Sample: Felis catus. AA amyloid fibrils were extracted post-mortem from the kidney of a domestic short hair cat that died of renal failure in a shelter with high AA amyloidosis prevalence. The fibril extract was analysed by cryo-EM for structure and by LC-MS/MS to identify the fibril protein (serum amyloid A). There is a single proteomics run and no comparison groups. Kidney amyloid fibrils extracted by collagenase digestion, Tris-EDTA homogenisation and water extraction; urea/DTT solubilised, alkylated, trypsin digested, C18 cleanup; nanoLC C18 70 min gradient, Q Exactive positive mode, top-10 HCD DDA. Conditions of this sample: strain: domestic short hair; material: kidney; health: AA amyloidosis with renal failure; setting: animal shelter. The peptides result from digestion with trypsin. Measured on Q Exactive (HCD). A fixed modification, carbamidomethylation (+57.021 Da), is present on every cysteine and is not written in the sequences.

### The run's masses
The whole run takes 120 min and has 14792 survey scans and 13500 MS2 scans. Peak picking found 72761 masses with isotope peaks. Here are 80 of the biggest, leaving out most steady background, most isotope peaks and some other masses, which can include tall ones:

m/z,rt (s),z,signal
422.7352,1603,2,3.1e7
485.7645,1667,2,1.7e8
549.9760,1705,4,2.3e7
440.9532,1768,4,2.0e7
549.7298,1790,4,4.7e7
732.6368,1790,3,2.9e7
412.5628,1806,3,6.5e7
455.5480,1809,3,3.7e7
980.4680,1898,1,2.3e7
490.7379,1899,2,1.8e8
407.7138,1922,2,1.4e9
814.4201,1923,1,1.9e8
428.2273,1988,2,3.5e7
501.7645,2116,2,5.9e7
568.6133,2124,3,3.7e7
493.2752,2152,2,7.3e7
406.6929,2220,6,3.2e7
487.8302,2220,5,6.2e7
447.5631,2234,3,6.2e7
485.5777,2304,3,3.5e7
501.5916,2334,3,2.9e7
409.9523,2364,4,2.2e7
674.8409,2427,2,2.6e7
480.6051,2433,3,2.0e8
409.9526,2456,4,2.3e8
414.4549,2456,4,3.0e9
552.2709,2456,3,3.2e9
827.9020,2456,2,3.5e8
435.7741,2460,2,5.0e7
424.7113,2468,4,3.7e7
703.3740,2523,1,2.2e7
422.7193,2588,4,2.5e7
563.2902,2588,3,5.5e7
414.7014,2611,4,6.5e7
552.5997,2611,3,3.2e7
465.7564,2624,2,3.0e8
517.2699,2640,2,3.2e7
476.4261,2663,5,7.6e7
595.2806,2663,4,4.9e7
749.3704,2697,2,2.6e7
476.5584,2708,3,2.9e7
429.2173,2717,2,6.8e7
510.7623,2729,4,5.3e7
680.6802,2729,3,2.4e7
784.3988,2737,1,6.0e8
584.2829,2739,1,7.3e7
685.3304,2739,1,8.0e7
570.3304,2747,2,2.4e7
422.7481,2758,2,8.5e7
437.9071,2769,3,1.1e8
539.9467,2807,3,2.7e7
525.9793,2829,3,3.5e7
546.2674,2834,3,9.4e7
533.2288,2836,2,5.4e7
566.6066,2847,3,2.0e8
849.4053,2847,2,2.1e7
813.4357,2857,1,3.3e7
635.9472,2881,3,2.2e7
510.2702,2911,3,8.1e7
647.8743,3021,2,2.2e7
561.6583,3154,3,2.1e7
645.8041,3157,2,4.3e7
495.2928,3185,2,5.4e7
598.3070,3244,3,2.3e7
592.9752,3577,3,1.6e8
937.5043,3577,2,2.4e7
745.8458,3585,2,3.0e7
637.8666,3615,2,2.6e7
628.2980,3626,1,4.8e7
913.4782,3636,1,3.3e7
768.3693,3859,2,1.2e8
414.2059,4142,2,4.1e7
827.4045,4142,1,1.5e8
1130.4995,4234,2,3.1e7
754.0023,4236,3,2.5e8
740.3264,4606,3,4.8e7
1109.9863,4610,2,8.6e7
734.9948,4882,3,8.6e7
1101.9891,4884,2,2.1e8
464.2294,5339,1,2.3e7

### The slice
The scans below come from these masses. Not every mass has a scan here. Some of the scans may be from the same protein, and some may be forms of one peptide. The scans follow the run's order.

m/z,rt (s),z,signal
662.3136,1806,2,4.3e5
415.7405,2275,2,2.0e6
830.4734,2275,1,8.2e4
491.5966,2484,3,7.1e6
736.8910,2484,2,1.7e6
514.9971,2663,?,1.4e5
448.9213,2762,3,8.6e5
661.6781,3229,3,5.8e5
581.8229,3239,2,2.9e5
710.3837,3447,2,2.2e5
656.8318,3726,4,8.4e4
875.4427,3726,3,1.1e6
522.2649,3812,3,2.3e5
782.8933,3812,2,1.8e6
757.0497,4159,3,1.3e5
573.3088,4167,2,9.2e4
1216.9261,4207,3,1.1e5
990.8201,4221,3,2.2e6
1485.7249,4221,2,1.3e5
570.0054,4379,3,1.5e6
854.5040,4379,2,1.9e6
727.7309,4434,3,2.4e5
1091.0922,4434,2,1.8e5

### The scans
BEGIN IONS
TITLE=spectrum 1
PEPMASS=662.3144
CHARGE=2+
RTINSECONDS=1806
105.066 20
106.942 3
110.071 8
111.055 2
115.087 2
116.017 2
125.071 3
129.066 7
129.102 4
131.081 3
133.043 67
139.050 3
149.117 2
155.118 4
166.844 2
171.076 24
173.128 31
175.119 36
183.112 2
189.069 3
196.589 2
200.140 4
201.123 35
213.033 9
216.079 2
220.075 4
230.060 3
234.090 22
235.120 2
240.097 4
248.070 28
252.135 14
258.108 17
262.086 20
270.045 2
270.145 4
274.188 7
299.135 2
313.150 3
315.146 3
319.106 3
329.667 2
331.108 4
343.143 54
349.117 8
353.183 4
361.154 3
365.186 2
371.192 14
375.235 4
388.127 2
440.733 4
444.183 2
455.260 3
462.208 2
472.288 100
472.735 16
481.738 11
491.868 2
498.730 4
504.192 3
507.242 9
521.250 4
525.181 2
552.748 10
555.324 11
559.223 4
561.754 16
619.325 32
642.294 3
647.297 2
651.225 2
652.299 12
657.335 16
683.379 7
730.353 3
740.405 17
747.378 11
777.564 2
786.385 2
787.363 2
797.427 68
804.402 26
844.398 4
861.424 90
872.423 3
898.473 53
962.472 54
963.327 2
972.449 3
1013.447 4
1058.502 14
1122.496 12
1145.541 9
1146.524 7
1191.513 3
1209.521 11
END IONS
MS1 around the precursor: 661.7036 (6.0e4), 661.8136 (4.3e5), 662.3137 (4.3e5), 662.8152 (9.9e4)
Assignments: 133.043 imm. C(cam), 173.128 a2, 175.119 y1, 183.112 b2-H2O, 201.123 b2, 220.075 int(SC-CO), 230.060 int(SC-H2O), 234.090 int(CT-CO), 248.070 int(SC), 262.086 int(CT), 274.188 y2, 319.106 int(CTG), 331.108 int(SCT-H2O), 343.143 b3-H2O, 349.117 int(SCT), 361.154 b3, 365.186 y6-H2O++, 375.235 y3, 455.260 y4-NH3, 472.288 y4, 472.735 y9-H2O++, 481.738 y9++, 552.748 y10-H2O++, 555.324 y5-CH4SO, 561.754 y10++, 619.325 y5, 683.379 y6-CH4SO, 730.353 y6-NH3, 740.405 y7-CH4SO, 747.378 y6, 786.385 y7-H2O, 797.427 y8-CH4SO, 804.402 y7, 844.398 y8-NH3, 861.424 y8, 898.473 y9-CH4SO, 962.472 y9, 1058.502 y10-CH4SO, 1122.496 y10, 1145.541 y11-CH4SO, 1191.513 y11-H2O
Candidate: ISCTGGQM(+15.99)PTVR isolated at M+1 (confidence 0.99)

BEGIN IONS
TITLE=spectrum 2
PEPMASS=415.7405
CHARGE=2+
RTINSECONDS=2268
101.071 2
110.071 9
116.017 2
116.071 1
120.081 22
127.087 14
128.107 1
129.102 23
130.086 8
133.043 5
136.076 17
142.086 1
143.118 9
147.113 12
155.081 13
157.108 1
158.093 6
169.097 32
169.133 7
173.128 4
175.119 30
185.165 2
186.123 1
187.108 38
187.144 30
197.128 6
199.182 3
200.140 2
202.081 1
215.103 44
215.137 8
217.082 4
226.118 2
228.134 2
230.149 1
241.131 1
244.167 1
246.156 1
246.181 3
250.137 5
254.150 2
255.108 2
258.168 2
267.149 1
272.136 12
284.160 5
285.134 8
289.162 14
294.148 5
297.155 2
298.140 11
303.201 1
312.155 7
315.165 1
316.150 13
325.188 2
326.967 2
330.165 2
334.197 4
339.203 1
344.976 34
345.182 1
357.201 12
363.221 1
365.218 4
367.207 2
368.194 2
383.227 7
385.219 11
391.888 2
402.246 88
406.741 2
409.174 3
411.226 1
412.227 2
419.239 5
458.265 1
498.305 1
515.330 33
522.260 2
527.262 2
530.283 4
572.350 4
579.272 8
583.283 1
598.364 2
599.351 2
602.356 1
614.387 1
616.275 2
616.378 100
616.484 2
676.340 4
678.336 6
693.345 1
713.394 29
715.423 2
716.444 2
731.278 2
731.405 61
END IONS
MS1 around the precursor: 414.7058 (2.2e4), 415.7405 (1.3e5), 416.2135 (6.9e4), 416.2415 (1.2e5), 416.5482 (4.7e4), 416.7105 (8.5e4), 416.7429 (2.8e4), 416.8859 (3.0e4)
Assignments: 157.108 y1-H2O, 158.093 y1-NH3, 175.119 y1, 187.108 a2, 200.140 int(LN-CO), 215.103 b2, 217.082 int(DT), 228.134 int(LN), 258.168 y4++, 272.136 y2-NH3, 289.162 y2, 298.140 b3-H2O, 312.155 int(DTI-H2O), 316.150 b3, 330.165 int(DTI), 357.201 y6-H2O++, 385.219 y3-NH3, 402.246 y3, 411.226 b4-H2O, 498.305 y4-NH3, 515.330 y4, 598.364 y5-H2O, 599.351 y5-NH3, 616.378 y5, 713.394 y6-H2O, 731.405 y6
Candidate: VDTILNR (confidence 0.99)

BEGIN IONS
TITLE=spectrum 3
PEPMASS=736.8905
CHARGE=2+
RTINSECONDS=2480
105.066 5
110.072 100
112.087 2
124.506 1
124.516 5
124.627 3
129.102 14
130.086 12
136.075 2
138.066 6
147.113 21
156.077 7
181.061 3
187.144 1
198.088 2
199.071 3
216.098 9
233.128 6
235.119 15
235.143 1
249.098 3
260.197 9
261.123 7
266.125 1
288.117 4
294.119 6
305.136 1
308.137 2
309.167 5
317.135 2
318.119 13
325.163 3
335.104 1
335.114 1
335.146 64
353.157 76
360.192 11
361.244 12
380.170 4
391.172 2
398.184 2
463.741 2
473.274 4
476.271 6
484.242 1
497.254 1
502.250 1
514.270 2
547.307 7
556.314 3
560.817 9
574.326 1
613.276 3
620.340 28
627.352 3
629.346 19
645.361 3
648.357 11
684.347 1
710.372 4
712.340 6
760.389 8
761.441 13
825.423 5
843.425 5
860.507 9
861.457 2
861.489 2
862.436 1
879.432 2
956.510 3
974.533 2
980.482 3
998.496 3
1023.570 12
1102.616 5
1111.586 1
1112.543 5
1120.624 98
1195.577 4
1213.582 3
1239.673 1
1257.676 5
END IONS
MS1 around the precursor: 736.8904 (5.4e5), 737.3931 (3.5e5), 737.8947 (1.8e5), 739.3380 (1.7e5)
Assignments: 110.072 imm. H, 129.102 y1-H2O, 130.086 y1-NH3, 136.075 imm. Y, 147.113 y1, 198.088 b2-H2O, 199.071 b2-NH3, 216.098 b2, 233.128 int(PY-CO), 235.119 int(HP), 260.197 y2, 261.123 int(PY), 266.125 int(QH), 288.117 int(TAD), 325.163 a3, 335.146 b3-H2O, 353.157 b3, 360.192 int(PYV), 361.244 y3, 398.184 int(HPY), 463.741 b8++, 473.274 int(PYVL), 476.271 y4, 497.254 int(HPYV), 547.307 y5, 560.817 y10++, 574.326 int(PYVLT), 613.276 b5, 620.340 y11-H2O++, 629.346 y11++, 645.361 int(PYVLTA), 648.357 y6, 684.347 a6, 712.340 b6, 761.441 y7, 825.423 b7, 860.507 y8, 980.482 b9-NH3, 1023.570 y9, 1102.616 y10-H2O, 1112.543 b10, 1120.624 y10, 1195.577 b11-H2O, 1213.582 b11, 1239.673 y11-H2O, 1257.676 y11
Candidate: SQHPYVLTADTLK (confidence 0.99)

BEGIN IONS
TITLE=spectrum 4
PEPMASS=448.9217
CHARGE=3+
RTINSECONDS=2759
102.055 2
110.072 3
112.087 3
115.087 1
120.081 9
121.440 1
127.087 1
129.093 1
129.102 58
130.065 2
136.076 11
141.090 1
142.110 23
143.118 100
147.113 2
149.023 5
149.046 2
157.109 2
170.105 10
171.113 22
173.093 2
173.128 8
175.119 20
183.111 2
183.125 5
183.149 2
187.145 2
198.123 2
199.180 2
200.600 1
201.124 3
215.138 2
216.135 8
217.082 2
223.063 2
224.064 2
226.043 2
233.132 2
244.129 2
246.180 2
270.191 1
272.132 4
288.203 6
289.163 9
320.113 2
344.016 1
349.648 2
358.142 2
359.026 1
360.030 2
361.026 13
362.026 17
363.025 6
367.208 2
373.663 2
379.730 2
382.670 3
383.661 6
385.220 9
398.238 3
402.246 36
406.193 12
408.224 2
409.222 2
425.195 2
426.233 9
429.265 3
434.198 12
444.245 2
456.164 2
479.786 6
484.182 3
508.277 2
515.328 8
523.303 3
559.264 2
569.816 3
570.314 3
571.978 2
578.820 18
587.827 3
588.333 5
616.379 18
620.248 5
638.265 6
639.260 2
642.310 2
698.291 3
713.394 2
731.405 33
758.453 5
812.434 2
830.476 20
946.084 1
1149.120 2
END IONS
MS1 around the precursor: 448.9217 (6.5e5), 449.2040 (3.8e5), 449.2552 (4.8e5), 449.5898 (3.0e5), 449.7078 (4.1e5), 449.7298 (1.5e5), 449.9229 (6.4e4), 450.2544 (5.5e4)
Compared with scan 2, the neutral mass is about 514.28 Da heavier. Shared peaks include that scan's y1, y2, y3, y4, y5 and y6.
Assignments: 102.055 imm. E, 112.087 imm. R-NH3, 143.118 a2, 157.109 y1-H2O, 171.113 b2, 175.119 y1, 187.145 int(TI-CO), 198.123 int(SK-H2O), 215.138 int(TI), 216.135 int(SK), 217.082 int(ES), 272.132 y2-NH3, 289.163 y2, 385.220 y3-NH3, 402.246 y3, 444.245 int(ESKV), 479.786 y8++, 515.328 y4, 523.303 y9++, 578.820 y10-H2O++, 587.827 y10++, 616.379 y5, 713.394 y6-H2O, 731.405 y6, 830.476 y7
Candidate: GLESKVDTILNR (confidence 0.99)

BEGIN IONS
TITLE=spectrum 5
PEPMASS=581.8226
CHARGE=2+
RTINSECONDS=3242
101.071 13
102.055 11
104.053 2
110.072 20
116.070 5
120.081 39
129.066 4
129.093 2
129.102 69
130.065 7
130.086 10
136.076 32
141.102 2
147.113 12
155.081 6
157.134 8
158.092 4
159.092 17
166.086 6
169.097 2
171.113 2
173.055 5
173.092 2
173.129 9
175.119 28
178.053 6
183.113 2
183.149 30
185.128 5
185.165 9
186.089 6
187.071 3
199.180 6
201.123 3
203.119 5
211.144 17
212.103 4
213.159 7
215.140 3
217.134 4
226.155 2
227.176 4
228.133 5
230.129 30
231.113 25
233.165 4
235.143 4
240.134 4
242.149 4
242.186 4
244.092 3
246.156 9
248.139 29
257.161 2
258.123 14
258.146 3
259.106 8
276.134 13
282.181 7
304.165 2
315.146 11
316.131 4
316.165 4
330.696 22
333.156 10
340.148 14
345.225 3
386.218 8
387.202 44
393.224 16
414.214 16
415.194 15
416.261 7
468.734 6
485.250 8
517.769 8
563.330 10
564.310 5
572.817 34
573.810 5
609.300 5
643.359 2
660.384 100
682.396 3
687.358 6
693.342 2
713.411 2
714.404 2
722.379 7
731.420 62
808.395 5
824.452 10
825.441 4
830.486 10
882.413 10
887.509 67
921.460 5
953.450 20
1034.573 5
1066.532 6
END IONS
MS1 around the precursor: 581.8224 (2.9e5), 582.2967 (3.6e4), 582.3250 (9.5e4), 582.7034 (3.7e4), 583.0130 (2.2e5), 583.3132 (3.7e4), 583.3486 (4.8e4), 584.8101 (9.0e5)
Assignments: 101.071 a1, 120.081 imm. F, 141.102 int(AP-CO), 158.092 y1-NH3, 169.097 int(AP), 171.113 int(VA), 175.119 y1, 228.133 int(GVA), 242.149 int(AVA), 246.156 y2, 248.139 a2, 258.123 b2-H2O, 259.106 b2-NH3, 276.134 b2, 304.165 int(FGV), 315.146 b3-H2O, 316.131 b3-NH3, 316.165 int(APF), 330.696 y6++, 333.156 b3, 345.225 y3, 387.202 int(APFA), 414.214 b4-H2O, 415.194 b4-NH3, 416.261 y4, 485.250 b5-H2O, 563.330 y5, 572.817 p-H2O++, 643.359 y6-NH3, 660.384 y6, 731.420 y7, 830.486 y8, 887.509 y9, 1034.573 y10
Candidate: QFGVAPFAVAR (confidence 0.99)

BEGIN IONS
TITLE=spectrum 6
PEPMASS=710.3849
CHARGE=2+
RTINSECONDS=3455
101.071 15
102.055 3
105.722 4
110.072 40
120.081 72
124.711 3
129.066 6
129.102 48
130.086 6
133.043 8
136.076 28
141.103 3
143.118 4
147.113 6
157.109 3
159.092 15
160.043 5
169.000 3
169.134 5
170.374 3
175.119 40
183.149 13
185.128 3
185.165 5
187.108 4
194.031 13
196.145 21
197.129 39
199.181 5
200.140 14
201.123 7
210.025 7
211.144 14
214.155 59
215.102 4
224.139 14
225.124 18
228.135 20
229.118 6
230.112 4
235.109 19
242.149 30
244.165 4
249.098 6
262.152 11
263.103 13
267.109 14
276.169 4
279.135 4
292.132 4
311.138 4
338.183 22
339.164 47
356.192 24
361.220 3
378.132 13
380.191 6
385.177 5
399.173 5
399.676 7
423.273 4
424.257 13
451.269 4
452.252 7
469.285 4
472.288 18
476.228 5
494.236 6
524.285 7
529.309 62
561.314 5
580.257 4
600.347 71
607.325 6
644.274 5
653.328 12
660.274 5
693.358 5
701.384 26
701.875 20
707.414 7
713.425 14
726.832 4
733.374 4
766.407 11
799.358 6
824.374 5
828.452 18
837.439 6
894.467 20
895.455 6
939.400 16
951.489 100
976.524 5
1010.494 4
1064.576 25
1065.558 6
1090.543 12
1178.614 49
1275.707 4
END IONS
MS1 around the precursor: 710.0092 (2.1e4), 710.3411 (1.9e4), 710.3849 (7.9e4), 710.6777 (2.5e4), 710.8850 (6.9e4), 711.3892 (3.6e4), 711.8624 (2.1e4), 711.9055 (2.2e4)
Assignments: 101.071 a1, 102.055 imm. E, 129.066 int(GA), 136.076 imm. Y, 157.109 y1-H2O, 175.119 y1, 185.128 int(AL), 187.108 int(VS), 200.140 int(IN-CO), 214.155 a2, 224.139 b2-H2O, 225.124 b2-NH3, 228.135 int(IN), 242.149 b2, 262.152 y2, 338.183 b3-H2O, 339.164 b3-NH3, 356.192 b3, 361.220 y3, 451.269 b4-H2O, 452.252 b4-NH3, 469.285 b4, 524.285 y4, 653.328 y5, 701.384 p-H2O++, 701.875 p-NH3++, 766.407 y6, 837.439 y7, 894.467 y8, 951.489 y9, 1064.576 y10, 1178.614 y11
Candidate: QINIGGALEYVSR (confidence 0.99)

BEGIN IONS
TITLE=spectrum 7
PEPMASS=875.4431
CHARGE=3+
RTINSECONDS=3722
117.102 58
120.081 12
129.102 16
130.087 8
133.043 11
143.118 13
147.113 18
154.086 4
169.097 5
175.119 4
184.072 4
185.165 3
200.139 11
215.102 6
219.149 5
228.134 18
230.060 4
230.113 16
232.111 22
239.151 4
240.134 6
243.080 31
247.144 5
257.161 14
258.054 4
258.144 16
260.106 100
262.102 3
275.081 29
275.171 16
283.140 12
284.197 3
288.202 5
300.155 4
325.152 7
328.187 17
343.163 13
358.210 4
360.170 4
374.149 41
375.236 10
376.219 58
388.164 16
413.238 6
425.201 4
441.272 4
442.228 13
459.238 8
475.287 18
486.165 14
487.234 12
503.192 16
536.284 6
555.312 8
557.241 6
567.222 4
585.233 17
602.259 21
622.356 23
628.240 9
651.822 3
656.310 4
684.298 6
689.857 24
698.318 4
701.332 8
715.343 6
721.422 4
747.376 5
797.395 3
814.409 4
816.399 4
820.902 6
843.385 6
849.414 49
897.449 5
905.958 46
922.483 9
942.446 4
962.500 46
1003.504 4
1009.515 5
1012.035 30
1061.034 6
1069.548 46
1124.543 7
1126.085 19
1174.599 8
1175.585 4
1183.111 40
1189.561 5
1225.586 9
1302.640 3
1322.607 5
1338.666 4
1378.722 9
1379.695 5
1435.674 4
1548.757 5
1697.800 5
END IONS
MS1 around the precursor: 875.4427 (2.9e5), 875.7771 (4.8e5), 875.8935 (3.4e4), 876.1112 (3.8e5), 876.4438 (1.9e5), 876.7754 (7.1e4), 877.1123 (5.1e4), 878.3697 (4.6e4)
Assignments: 120.081 imm. F, 129.102 y1-H2O, 130.087 y1-NH3, 133.043 imm. C(cam), 147.113 y1, 200.139 int(NL-CO), 215.102 int(DV), 219.149 int(VF-CO), 228.134 int(NL), 230.113 int(TQ), 232.111 a2, 247.144 int(VF), 257.161 y2-H2O, 258.144 y2-NH3, 260.106 b2, 275.081 int(CN), 275.171 y2, 284.197 int(ILG), 328.187 int(LDV), 343.163 int(NLD), 358.210 y3-H2O, 374.149 b3, 376.219 y3, 388.164 int(CNL), 441.272 int(LDVI), 442.228 int(NLDV), 459.238 a4, 475.287 y4, 487.234 b4, 503.192 int(CNLD), 585.233 b5-NH3, 602.259 b5, 622.356 y5, 684.298 b6-NH3, 689.857 y12++, 701.332 b6, 721.422 y6, 747.376 y13++, 814.409 b7, 820.902 y14++, 849.414 y15++, 897.449 y16-NH3++, 905.958 y16++, 962.500 y17++, 1012.035 y18++, 1061.034 y19-NH3++, 1069.548 y19++, 1126.085 y20++, 1174.599 y21-NH3++, 1175.585 b21++, 1183.111 y21++
Candidate: VCNLDVILGFDGSRDQNVFVTQK (confidence 0.99)

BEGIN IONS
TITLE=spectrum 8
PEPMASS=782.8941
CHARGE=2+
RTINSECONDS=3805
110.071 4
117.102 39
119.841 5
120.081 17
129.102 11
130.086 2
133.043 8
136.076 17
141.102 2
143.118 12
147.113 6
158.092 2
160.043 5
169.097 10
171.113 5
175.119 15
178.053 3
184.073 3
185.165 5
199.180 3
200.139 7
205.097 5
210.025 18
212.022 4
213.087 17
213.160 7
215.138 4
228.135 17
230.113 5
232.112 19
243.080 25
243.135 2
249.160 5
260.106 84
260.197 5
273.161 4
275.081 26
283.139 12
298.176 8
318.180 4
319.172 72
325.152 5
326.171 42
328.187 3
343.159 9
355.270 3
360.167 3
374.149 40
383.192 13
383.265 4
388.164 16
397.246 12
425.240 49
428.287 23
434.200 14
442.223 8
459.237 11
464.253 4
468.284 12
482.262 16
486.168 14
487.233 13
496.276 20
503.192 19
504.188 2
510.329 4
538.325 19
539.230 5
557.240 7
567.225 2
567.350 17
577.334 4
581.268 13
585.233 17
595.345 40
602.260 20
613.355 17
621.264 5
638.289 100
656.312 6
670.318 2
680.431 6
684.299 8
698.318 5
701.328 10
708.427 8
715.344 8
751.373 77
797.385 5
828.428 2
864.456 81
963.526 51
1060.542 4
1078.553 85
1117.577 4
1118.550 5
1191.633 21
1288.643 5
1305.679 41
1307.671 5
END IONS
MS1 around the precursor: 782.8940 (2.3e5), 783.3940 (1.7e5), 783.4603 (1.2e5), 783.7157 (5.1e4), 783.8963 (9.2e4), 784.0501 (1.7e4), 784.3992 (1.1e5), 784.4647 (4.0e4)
Against scan 7, this peptide measures about 1059.53 Da lighter. The peaks in common include scan 7's b2, b3, b4, b5 and b6. Moved by the same mass, divided by the ion's charge: scan 7's y18++ to 482.262 (y9++ here).
Assignments: 120.081 imm. F, 133.043 imm. C(cam), 143.118 int(LG-CO), 158.092 y1-NH3, 171.113 int(LG), 175.119 y1, 185.165 int(VI-CO), 200.139 int(NL-CO), 205.097 int(GF), 213.160 int(VI), 228.135 int(NL), 232.112 a2, 260.106 b2, 275.081 int(CN), 318.180 int(LGF), 319.172 y3, 328.187 int(LDV), 343.159 int(NLD), 374.149 b3, 383.265 int(VILG), 388.164 int(CNL), 434.200 y4, 459.237 a4, 482.262 y9++, 487.233 b4, 503.192 int(CNLD), 581.268 y5, 585.233 b5-NH3, 602.260 b5, 621.264 y6-NH3, 638.289 y6, 684.299 b6-NH3, 701.328 b6, 751.373 y7, 797.385 b7-NH3, 864.456 y8, 963.526 y9, 1060.542 y10-H2O, 1078.553 y10, 1191.633 y11, 1288.643 y12-NH3, 1305.679 y12
Candidate: VCNLDVILGFDGSR (confidence 0.99)

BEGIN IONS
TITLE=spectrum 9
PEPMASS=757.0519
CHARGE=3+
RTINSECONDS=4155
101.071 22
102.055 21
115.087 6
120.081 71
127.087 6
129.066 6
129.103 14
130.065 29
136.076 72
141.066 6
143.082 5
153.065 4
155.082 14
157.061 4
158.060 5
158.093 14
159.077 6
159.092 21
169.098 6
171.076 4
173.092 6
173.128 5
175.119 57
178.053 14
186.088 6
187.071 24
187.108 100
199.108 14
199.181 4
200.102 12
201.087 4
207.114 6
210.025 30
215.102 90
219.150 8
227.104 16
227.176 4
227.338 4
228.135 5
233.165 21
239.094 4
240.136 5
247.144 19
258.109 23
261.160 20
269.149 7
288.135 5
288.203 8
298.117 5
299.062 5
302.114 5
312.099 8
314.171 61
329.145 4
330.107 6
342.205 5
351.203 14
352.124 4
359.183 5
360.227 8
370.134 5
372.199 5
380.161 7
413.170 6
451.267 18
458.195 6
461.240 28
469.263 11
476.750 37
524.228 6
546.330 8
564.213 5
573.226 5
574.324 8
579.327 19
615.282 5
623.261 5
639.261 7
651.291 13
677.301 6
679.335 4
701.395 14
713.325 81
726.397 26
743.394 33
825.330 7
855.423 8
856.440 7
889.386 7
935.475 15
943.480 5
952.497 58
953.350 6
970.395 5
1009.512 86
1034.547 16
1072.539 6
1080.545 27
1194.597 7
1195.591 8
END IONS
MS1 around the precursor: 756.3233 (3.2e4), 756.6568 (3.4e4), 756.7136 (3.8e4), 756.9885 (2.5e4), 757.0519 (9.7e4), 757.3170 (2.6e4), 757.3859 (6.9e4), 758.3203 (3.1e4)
Assignments: 101.071 imm. Q, 102.055 imm. E, 120.081 imm. F, 127.087 int(GP-CO), 129.066 int(AG), 136.076 imm. Y, 155.082 int(GP), 158.093 y1-NH3, 175.119 y1, 186.088 int(NA), 187.108 a2, 199.108 int(PE-CO), 199.181 int(LI-CO), 215.102 b2, 219.150 int(VF-CO), 227.104 int(PE), 227.176 int(LI), 233.165 int(FL-CO), 247.144 int(VF), 261.160 int(FL), 288.203 y2, 314.171 b3, 342.205 int(LID), 360.227 int(VFL), 451.267 y3, 461.240 b4, 476.750 y7++, 546.330 a5, 574.324 b5, 579.327 y4, 726.397 y5, 935.475 y7-NH3, 952.497 y7, 1009.512 y8, 1080.545 y9, 1194.597 y10, 1195.591 y10 13C
Candidate: DVVFLIDGSQNAGPEFQYIR isolated at M+1 (confidence 0.99)

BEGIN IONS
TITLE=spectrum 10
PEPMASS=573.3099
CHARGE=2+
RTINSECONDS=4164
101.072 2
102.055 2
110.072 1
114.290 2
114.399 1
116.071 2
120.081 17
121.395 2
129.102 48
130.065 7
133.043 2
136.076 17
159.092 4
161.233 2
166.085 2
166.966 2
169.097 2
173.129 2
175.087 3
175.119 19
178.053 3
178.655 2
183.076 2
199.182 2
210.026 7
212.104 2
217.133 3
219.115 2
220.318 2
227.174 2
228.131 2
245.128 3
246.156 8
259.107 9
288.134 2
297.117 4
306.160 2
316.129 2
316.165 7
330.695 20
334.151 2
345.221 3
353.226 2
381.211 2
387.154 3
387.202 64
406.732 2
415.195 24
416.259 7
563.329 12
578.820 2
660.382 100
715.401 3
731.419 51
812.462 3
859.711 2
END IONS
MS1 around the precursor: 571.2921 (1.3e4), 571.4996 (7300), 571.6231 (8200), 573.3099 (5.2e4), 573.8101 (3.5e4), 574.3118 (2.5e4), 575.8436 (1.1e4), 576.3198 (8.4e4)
Against scan 5, this peptide measures about 17.03 Da lighter. Shared peaks include scan 5's y1, y2, y3, y4, y5, y6, y6++ and y7. Shifted by that mass: scan 5's b2 to 259.107, b3 to 316.129.
Assignments: 101.072 imm. Q, 120.081 imm. F, 169.097 int(AP), 175.119 y1, 217.133 int(PF-CO), 219.115 int(FA), 245.128 int(PF), 246.156 y2, 259.107 b2, 288.134 a3, 316.129 b3, 316.165 int(APF), 330.695 y6++, 345.221 y3, 387.202 a4, 415.195 b4, 416.259 y4, 563.329 y5, 660.382 y6, 731.419 y7
Candidate: (-17.03)-QFGVAPFAVAR (confidence 0.99)

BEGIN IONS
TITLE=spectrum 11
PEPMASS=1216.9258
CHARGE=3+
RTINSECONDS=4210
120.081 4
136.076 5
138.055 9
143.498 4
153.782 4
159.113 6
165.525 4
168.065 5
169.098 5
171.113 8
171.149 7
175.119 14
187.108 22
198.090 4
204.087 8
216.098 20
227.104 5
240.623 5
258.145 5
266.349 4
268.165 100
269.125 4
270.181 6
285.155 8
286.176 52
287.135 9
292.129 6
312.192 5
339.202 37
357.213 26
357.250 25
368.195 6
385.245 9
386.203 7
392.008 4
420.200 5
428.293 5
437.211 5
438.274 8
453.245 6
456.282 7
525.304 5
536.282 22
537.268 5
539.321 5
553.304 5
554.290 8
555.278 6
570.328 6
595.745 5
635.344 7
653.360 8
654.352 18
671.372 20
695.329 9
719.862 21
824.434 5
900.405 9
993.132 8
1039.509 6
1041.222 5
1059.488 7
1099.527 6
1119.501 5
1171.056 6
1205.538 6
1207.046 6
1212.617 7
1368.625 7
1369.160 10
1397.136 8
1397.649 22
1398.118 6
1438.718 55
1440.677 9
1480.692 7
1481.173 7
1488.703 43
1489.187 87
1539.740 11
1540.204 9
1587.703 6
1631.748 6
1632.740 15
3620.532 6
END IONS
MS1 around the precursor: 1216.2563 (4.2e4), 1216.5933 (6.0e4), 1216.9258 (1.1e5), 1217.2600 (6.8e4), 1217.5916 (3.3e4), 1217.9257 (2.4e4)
Assignments: 120.081 imm. F, 136.076 imm. Y, 159.113 a2, 169.098 b2-H2O, 171.113 int(VA), 175.119 y1, 187.108 b2, 216.098 int(NT), 227.104 int(PE), 258.145 int(EK), 268.165 b3-H2O, 269.125 int(ANT-H2O), 270.181 int(VVA), 285.155 int(VAN), 286.176 b3, 287.135 int(ANT), 292.129 int(YQ), 357.213 int(SVVA), 357.250 a4, 385.245 b4, 386.203 int(VANT), 420.200 y3, 438.274 b5-H2O, 456.282 b5, 553.304 b6-NH3, 570.328 b6, 653.360 b7-H2O, 654.352 b7-NH3, 671.372 b7, 695.329 y5, 719.862 y11++, 1099.527 y8, 1212.617 y9, 1438.718 y11, 1488.703 y25++, 1631.748 y28++
Candidate: VSVVANTPSGPVEAFDFAEYQPELFEKFQNMR isolated at M+2 (confidence 0.80) or VSVVANTPSGPVEAFDFAEYQ(+0.98)PELFEKFQNMR isolated at M+1 (confidence 0.10)
A deamidated peptide is hard to tell from a heavier isotope of the unmodified one.

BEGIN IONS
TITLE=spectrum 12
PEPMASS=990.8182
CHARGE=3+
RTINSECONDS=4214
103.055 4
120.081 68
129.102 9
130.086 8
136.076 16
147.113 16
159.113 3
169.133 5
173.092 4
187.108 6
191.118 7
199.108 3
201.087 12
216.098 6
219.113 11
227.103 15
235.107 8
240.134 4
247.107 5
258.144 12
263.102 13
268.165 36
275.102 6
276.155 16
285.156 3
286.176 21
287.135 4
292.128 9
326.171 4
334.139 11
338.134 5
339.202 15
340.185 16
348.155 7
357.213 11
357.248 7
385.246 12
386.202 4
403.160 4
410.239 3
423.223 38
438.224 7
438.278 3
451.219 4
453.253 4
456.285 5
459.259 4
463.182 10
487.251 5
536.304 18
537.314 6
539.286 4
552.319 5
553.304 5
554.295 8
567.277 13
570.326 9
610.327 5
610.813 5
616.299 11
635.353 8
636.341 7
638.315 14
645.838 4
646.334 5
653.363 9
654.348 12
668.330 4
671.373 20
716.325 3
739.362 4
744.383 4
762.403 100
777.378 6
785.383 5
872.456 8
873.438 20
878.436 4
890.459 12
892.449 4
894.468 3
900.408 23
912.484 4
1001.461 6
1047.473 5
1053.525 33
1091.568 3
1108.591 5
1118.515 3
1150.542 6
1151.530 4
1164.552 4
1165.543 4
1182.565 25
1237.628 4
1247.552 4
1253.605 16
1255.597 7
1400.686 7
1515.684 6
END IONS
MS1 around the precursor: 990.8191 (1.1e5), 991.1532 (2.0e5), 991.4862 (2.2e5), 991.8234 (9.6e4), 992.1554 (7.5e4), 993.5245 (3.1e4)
Assignments: 120.081 imm. F, 129.102 y1-H2O, 130.086 y1-NH3, 136.076 imm. Y, 147.113 y1, 159.113 a2, 173.092 int(EA-CO), 187.108 b2, 191.118 int(AF-CO), 199.108 int(TP), 201.087 int(EA), 216.098 int(NT), 219.113 int(AF), 227.103 int(PE), 235.107 int(FD-CO), 258.144 y2-H2O, 263.102 int(FD), 268.165 b3-H2O, 276.155 y2, 285.156 int(VAN), 286.176 b3, 287.135 int(ANT), 292.128 int(YQ), 326.171 int(PVE), 334.139 int(AFD), 340.185 int(PEL), 348.155 int(EAF), 357.213 int(SVVA), 357.248 a4, 385.246 b4, 386.202 int(VANT), 423.223 y3, 456.285 b5, 463.182 int(EAFD), 487.251 int(PELF), 536.304 y4, 552.319 b6-H2O, 553.304 b6-NH3, 567.277 int(PSGPVE), 570.326 b6, 616.299 int(PELFE), 653.363 b7-H2O, 654.348 b7-NH3, 671.373 b7, 744.383 y6-H2O, 762.403 y6, 872.456 y7-H2O, 873.438 y7-NH3, 890.459 y7, 894.468 b10-H2O, 912.484 b10, 1053.525 y8, 1091.568 b12-NH3, 1108.591 b12, 1150.542 y20++, 1164.552 y9-H2O, 1165.543 y9-NH3, 1182.565 y9, 1237.628 b13, 1253.605 y10, 1400.686 y11, 1515.684 y12
Candidate: VSVVANTPSGPVEAFDFAEYQPELFEK (confidence 0.99)

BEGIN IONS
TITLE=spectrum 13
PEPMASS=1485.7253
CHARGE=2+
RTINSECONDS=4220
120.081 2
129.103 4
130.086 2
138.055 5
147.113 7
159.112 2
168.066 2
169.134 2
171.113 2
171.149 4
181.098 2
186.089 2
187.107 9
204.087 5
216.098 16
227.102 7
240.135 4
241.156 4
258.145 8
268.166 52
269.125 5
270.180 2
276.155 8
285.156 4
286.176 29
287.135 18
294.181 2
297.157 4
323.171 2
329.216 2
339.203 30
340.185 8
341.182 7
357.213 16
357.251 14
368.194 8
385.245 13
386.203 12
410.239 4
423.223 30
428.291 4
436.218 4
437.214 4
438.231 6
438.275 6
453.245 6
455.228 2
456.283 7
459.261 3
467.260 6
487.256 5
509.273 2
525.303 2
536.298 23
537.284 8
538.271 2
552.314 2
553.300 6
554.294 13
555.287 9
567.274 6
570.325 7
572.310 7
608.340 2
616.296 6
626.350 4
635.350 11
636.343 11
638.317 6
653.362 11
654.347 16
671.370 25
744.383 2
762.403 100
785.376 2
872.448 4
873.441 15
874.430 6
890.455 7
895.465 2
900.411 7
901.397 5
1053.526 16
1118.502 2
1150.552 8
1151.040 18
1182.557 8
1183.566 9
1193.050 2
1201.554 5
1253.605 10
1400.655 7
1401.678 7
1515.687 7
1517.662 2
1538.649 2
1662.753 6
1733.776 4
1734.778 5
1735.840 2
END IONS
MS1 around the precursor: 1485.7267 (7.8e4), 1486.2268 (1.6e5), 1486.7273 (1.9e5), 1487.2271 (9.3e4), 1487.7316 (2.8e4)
Same neutral mass as scan 12, at another charge and at about the same time. Shared peaks include scan 12's y6, y7, y8, y9, y10, y11, y12 and y20++.
Assignments: 120.081 imm. F, 129.103 y1-H2O, 130.086 y1-NH3, 147.113 y1, 159.112 a2, 171.113 int(VA), 186.089 int(AN), 187.107 b2, 216.098 int(NT), 227.102 int(PE), 258.145 y2-H2O, 268.166 b3-H2O, 269.125 int(ANT-H2O), 270.180 int(VVA), 276.155 y2, 285.156 int(VAN), 286.176 b3, 287.135 int(ANT), 340.185 int(PEL), 341.182 int(SGPV), 357.213 int(SVVA), 357.251 a4, 385.245 b4, 386.203 int(VANT), 423.223 y3, 438.231 int(PSGPV), 438.275 b5-H2O, 456.283 b5, 487.256 int(PELF), 536.298 y4, 552.314 b6-H2O, 553.300 b6-NH3, 567.274 int(PSGPVE), 570.325 b6, 616.296 int(PELFE), 653.362 b7-H2O, 654.347 b7-NH3, 671.370 b7, 744.383 y6-H2O, 762.403 y6, 872.448 y7-H2O, 873.441 y7-NH3, 890.455 y7, 895.465 b10-NH3, 1053.526 y8, 1150.552 y20++, 1182.557 y9, 1183.566 y9 13C, 1253.605 y10, 1400.655 y11, 1515.687 y12, 1662.753 y13, 1733.776 y14, 1734.778 y14 13C
Candidate: VSVVANTPSGPVEAFDFAEYQPELFEK (confidence 0.99)

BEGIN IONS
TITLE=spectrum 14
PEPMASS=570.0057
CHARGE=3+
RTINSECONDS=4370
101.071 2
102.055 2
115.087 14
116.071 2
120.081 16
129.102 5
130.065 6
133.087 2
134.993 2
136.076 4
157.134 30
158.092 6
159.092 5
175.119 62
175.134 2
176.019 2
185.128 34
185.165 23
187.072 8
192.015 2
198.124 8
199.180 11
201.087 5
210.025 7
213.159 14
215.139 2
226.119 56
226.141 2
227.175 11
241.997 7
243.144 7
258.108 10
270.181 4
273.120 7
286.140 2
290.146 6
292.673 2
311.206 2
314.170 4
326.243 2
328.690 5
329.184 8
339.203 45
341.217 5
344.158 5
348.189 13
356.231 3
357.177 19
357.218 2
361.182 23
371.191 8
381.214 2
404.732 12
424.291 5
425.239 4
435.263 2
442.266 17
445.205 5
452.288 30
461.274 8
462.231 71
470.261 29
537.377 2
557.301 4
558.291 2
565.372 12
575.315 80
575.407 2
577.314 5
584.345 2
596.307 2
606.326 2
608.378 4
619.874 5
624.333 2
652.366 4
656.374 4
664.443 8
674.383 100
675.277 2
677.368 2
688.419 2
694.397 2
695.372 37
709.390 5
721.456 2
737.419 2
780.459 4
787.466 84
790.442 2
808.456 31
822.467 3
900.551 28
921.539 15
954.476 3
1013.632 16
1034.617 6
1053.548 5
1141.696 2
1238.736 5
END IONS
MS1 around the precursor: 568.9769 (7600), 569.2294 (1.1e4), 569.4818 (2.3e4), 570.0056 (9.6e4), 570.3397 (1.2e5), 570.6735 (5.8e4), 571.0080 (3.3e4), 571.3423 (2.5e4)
Assignments: 101.071 imm. Q, 102.055 imm. E, 157.134 a2, 158.092 y1-NH3, 175.119 y1, 185.128 b2, 185.165 int(IV-CO), 187.072 int(EG), 198.124 int(PQ-CO), 199.180 int(LL-CO), 201.087 int(AE), 213.159 int(IV), 215.139 int(LT), 226.119 int(PQ), 227.175 int(LL), 258.108 int(AEG), 273.120 y2-NH3, 286.140 int(EGV), 290.146 y2, 314.170 b3, 326.243 int(LIV), 328.690 y6-H2O++, 329.184 y6-NH3++, 339.203 int(PQL), 344.158 y3-NH3, 357.177 int(AEGV), 361.182 y3, 371.191 b4, 442.266 y8-NH3++, 445.205 y4-NH3, 452.288 int(PQLL), 462.231 y4, 470.261 b5, 557.301 y5-H2O, 558.291 y5-NH3, 565.372 int(PQLLI), 575.315 y5, 619.874 y11++, 656.374 y6-H2O, 664.443 int(PQLLIV), 674.383 y6, 677.368 b7-H2O, 695.372 b7, 780.459 a8, 787.466 y7, 790.442 b8-H2O, 808.456 b8, 900.551 y8, 921.539 b9, 1013.632 y9, 1034.617 b10, 1141.696 y10, 1238.736 y11
Candidate: IAEGVPQLLIVLTADR (confidence 0.99)

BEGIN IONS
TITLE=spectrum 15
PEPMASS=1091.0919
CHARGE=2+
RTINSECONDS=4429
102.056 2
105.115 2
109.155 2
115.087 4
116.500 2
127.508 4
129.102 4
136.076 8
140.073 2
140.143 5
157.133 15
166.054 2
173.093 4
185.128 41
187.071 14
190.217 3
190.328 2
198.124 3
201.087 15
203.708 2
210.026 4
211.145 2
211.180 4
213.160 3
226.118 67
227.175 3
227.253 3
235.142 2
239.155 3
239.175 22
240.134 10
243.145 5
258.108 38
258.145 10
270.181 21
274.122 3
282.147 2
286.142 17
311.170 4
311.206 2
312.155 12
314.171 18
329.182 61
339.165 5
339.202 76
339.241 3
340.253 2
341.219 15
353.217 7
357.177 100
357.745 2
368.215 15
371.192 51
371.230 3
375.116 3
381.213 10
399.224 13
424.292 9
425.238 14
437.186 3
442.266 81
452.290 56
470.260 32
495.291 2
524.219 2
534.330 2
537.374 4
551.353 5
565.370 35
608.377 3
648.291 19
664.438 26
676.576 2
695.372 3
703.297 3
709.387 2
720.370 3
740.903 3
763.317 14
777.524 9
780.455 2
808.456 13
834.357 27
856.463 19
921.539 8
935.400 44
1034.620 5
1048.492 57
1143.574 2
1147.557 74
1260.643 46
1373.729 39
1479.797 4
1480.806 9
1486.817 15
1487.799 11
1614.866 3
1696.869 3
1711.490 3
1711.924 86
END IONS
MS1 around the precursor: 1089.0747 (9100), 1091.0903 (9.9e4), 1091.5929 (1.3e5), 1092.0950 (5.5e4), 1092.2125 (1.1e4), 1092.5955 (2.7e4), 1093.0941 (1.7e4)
Relative to scan 14, this peptide measures about 473.17 Da heavier. Shared peaks include scan 14's b2, b3, b4, b5, b7, b8, b9 and b10. Shifted by that mass: scan 14's y1 to 648.291 (y6 here), y2 to 763.317 (y7 here), y3 to 834.357 (y8 here), y4 to 935.400 (y9 here), y5 to 1048.492 (y10 here).
Assignments: 102.056 imm. E, 157.133 a2, 173.093 int(TA), 185.128 b2, 187.071 int(EG), 198.124 int(PQ-CO), 201.087 int(AE), 213.160 int(IV), 226.118 int(PQ), 227.175 int(LL), 258.108 int(AEG), 286.142 int(EGV), 314.171 b3, 339.202 int(PQL), 357.177 int(AEGV), 371.192 b4, 375.116 int(SGDD), 442.266 a5, 452.290 int(PQLL), 470.260 b5, 565.370 int(PQLLI), 648.291 y6, 664.438 int(PQLLIV), 695.372 b7, 763.317 y7, 780.455 a8, 808.456 b8, 834.357 y8, 856.463 y16++, 921.539 b9, 935.400 y9, 1034.620 b10, 1048.492 y10, 1147.557 y11, 1260.643 y12, 1373.729 y13, 1486.817 y14, 1614.866 y15, 1711.924 y16
Candidate: IAEGVPQLLIVLTADRSGDDV (confidence 0.99)

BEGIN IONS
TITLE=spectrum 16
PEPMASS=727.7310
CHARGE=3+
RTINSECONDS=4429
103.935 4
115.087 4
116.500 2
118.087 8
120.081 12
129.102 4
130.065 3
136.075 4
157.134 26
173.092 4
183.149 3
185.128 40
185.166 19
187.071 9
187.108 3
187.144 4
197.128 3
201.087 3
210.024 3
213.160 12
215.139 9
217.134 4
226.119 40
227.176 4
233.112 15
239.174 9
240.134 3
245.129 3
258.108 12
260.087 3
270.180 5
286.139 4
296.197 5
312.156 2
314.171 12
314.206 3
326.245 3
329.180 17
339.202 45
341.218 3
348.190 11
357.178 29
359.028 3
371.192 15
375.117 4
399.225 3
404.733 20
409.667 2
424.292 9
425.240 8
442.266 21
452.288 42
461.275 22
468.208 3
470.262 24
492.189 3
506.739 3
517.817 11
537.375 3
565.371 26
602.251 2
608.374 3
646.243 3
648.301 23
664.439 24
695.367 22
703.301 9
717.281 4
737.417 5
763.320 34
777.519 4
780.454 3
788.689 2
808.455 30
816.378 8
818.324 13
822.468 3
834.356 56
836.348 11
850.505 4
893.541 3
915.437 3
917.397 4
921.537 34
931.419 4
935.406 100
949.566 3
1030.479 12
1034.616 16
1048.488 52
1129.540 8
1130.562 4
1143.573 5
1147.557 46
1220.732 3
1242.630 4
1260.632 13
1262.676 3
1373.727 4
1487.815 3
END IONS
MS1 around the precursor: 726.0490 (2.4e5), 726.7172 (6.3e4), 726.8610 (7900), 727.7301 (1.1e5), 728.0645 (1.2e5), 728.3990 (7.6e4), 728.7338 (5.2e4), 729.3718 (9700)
The same neutral mass as scan 15, at another charge and at about the same time. Shared peaks include scan 15's y6, y7, y8, y9, y10, y11, y12 and y13.
Assignments: 118.087 y1, 157.134 a2, 173.092 int(TA), 185.128 b2, 185.166 int(IV-CO), 187.071 int(EG), 187.144 int(LT-CO), 197.128 int(VP), 201.087 int(AE), 213.160 int(IV), 215.139 int(LT), 226.119 int(PQ), 227.176 int(LL), 233.112 y2, 258.108 int(AEG), 260.087 int(SGD), 286.139 int(EGV), 296.197 int(VLT-H2O), 314.171 b3, 314.206 int(VLT), 326.245 int(LIV), 339.202 int(PQL), 357.178 int(AEGV), 371.192 b4, 375.117 int(SGDD), 442.266 a5, 452.288 int(PQLL), 468.208 y9++, 470.262 b5, 492.189 y5, 565.371 int(PQLLI), 648.301 y6, 664.439 int(PQLLIV), 695.367 b7, 763.320 y7, 808.455 b8, 834.356 y8, 893.541 a9, 917.397 y9-H2O, 921.537 b9, 935.406 y9, 1030.479 y10-H2O, 1034.616 b10, 1048.488 y10, 1129.540 y11-H2O, 1147.557 y11, 1242.630 y12-H2O, 1260.632 y12, 1373.727 y13
Candidate: IAEGVPQLLIVLTADRSGDDV (confidence 0.99)

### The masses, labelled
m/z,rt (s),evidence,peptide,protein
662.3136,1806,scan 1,ISCTGGQM(+15.99)PTVR isolated at M+1,COL6A3
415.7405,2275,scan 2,VDTILNR,COL6A3
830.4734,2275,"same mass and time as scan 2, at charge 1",VDTILNR,COL6A3
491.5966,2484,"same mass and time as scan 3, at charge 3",SQHPYVLTADTLK,COL6A3
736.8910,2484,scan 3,SQHPYVLTADTLK,COL6A3
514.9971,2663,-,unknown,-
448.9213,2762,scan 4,GLESKVDTILNR,COL6A3
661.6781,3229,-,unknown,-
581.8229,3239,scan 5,QFGVAPFAVAR,COL6A3
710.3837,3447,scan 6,QINIGGALEYVSR,COL6A3
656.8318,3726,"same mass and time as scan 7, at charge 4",VCNLDVILGFDGSRDQNVFVTQK,COL6A3
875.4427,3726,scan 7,VCNLDVILGFDGSRDQNVFVTQK,COL6A3
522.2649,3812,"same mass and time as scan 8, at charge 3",VCNLDVILGFDGSR,COL6A3
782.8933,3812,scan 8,VCNLDVILGFDGSR,COL6A3
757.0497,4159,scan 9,DVVFLIDGSQNAGPEFQYIR isolated at M+1,COL6A3
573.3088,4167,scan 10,(-17.03)-QFGVAPFAVAR,COL6A3
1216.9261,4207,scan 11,VSVVANTPSGPVEAFDFAEYQPELFEKFQNMR isolated at M+2 (uncertain),COL6A3
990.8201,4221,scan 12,VSVVANTPSGPVEAFDFAEYQPELFEK,COL6A3
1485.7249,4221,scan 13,VSVVANTPSGPVEAFDFAEYQPELFEK,COL6A3
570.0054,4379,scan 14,IAEGVPQLLIVLTADR,COL6A3
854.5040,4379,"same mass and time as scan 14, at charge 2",IAEGVPQLLIVLTADR,COL6A3
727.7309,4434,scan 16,IAEGVPQLLIVLTADRSGDDV,COL6A3
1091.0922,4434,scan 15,IAEGVPQLLIVLTADRSGDDV,COL6A3

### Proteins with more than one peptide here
- Scans 1, 2, 3, 4, 5, 6, 7, 8, 9, 10, 11, 12, 13, 14, 15 and 16: 13 peptides of Collagen type VI alpha 3 chain (COL6A3, A0ABI7X184). These scans cover residues 922-942, 1027-1046, 1103-1115, 1155-1165, 1628-1662 and 1669-1725 of its 2972 residues.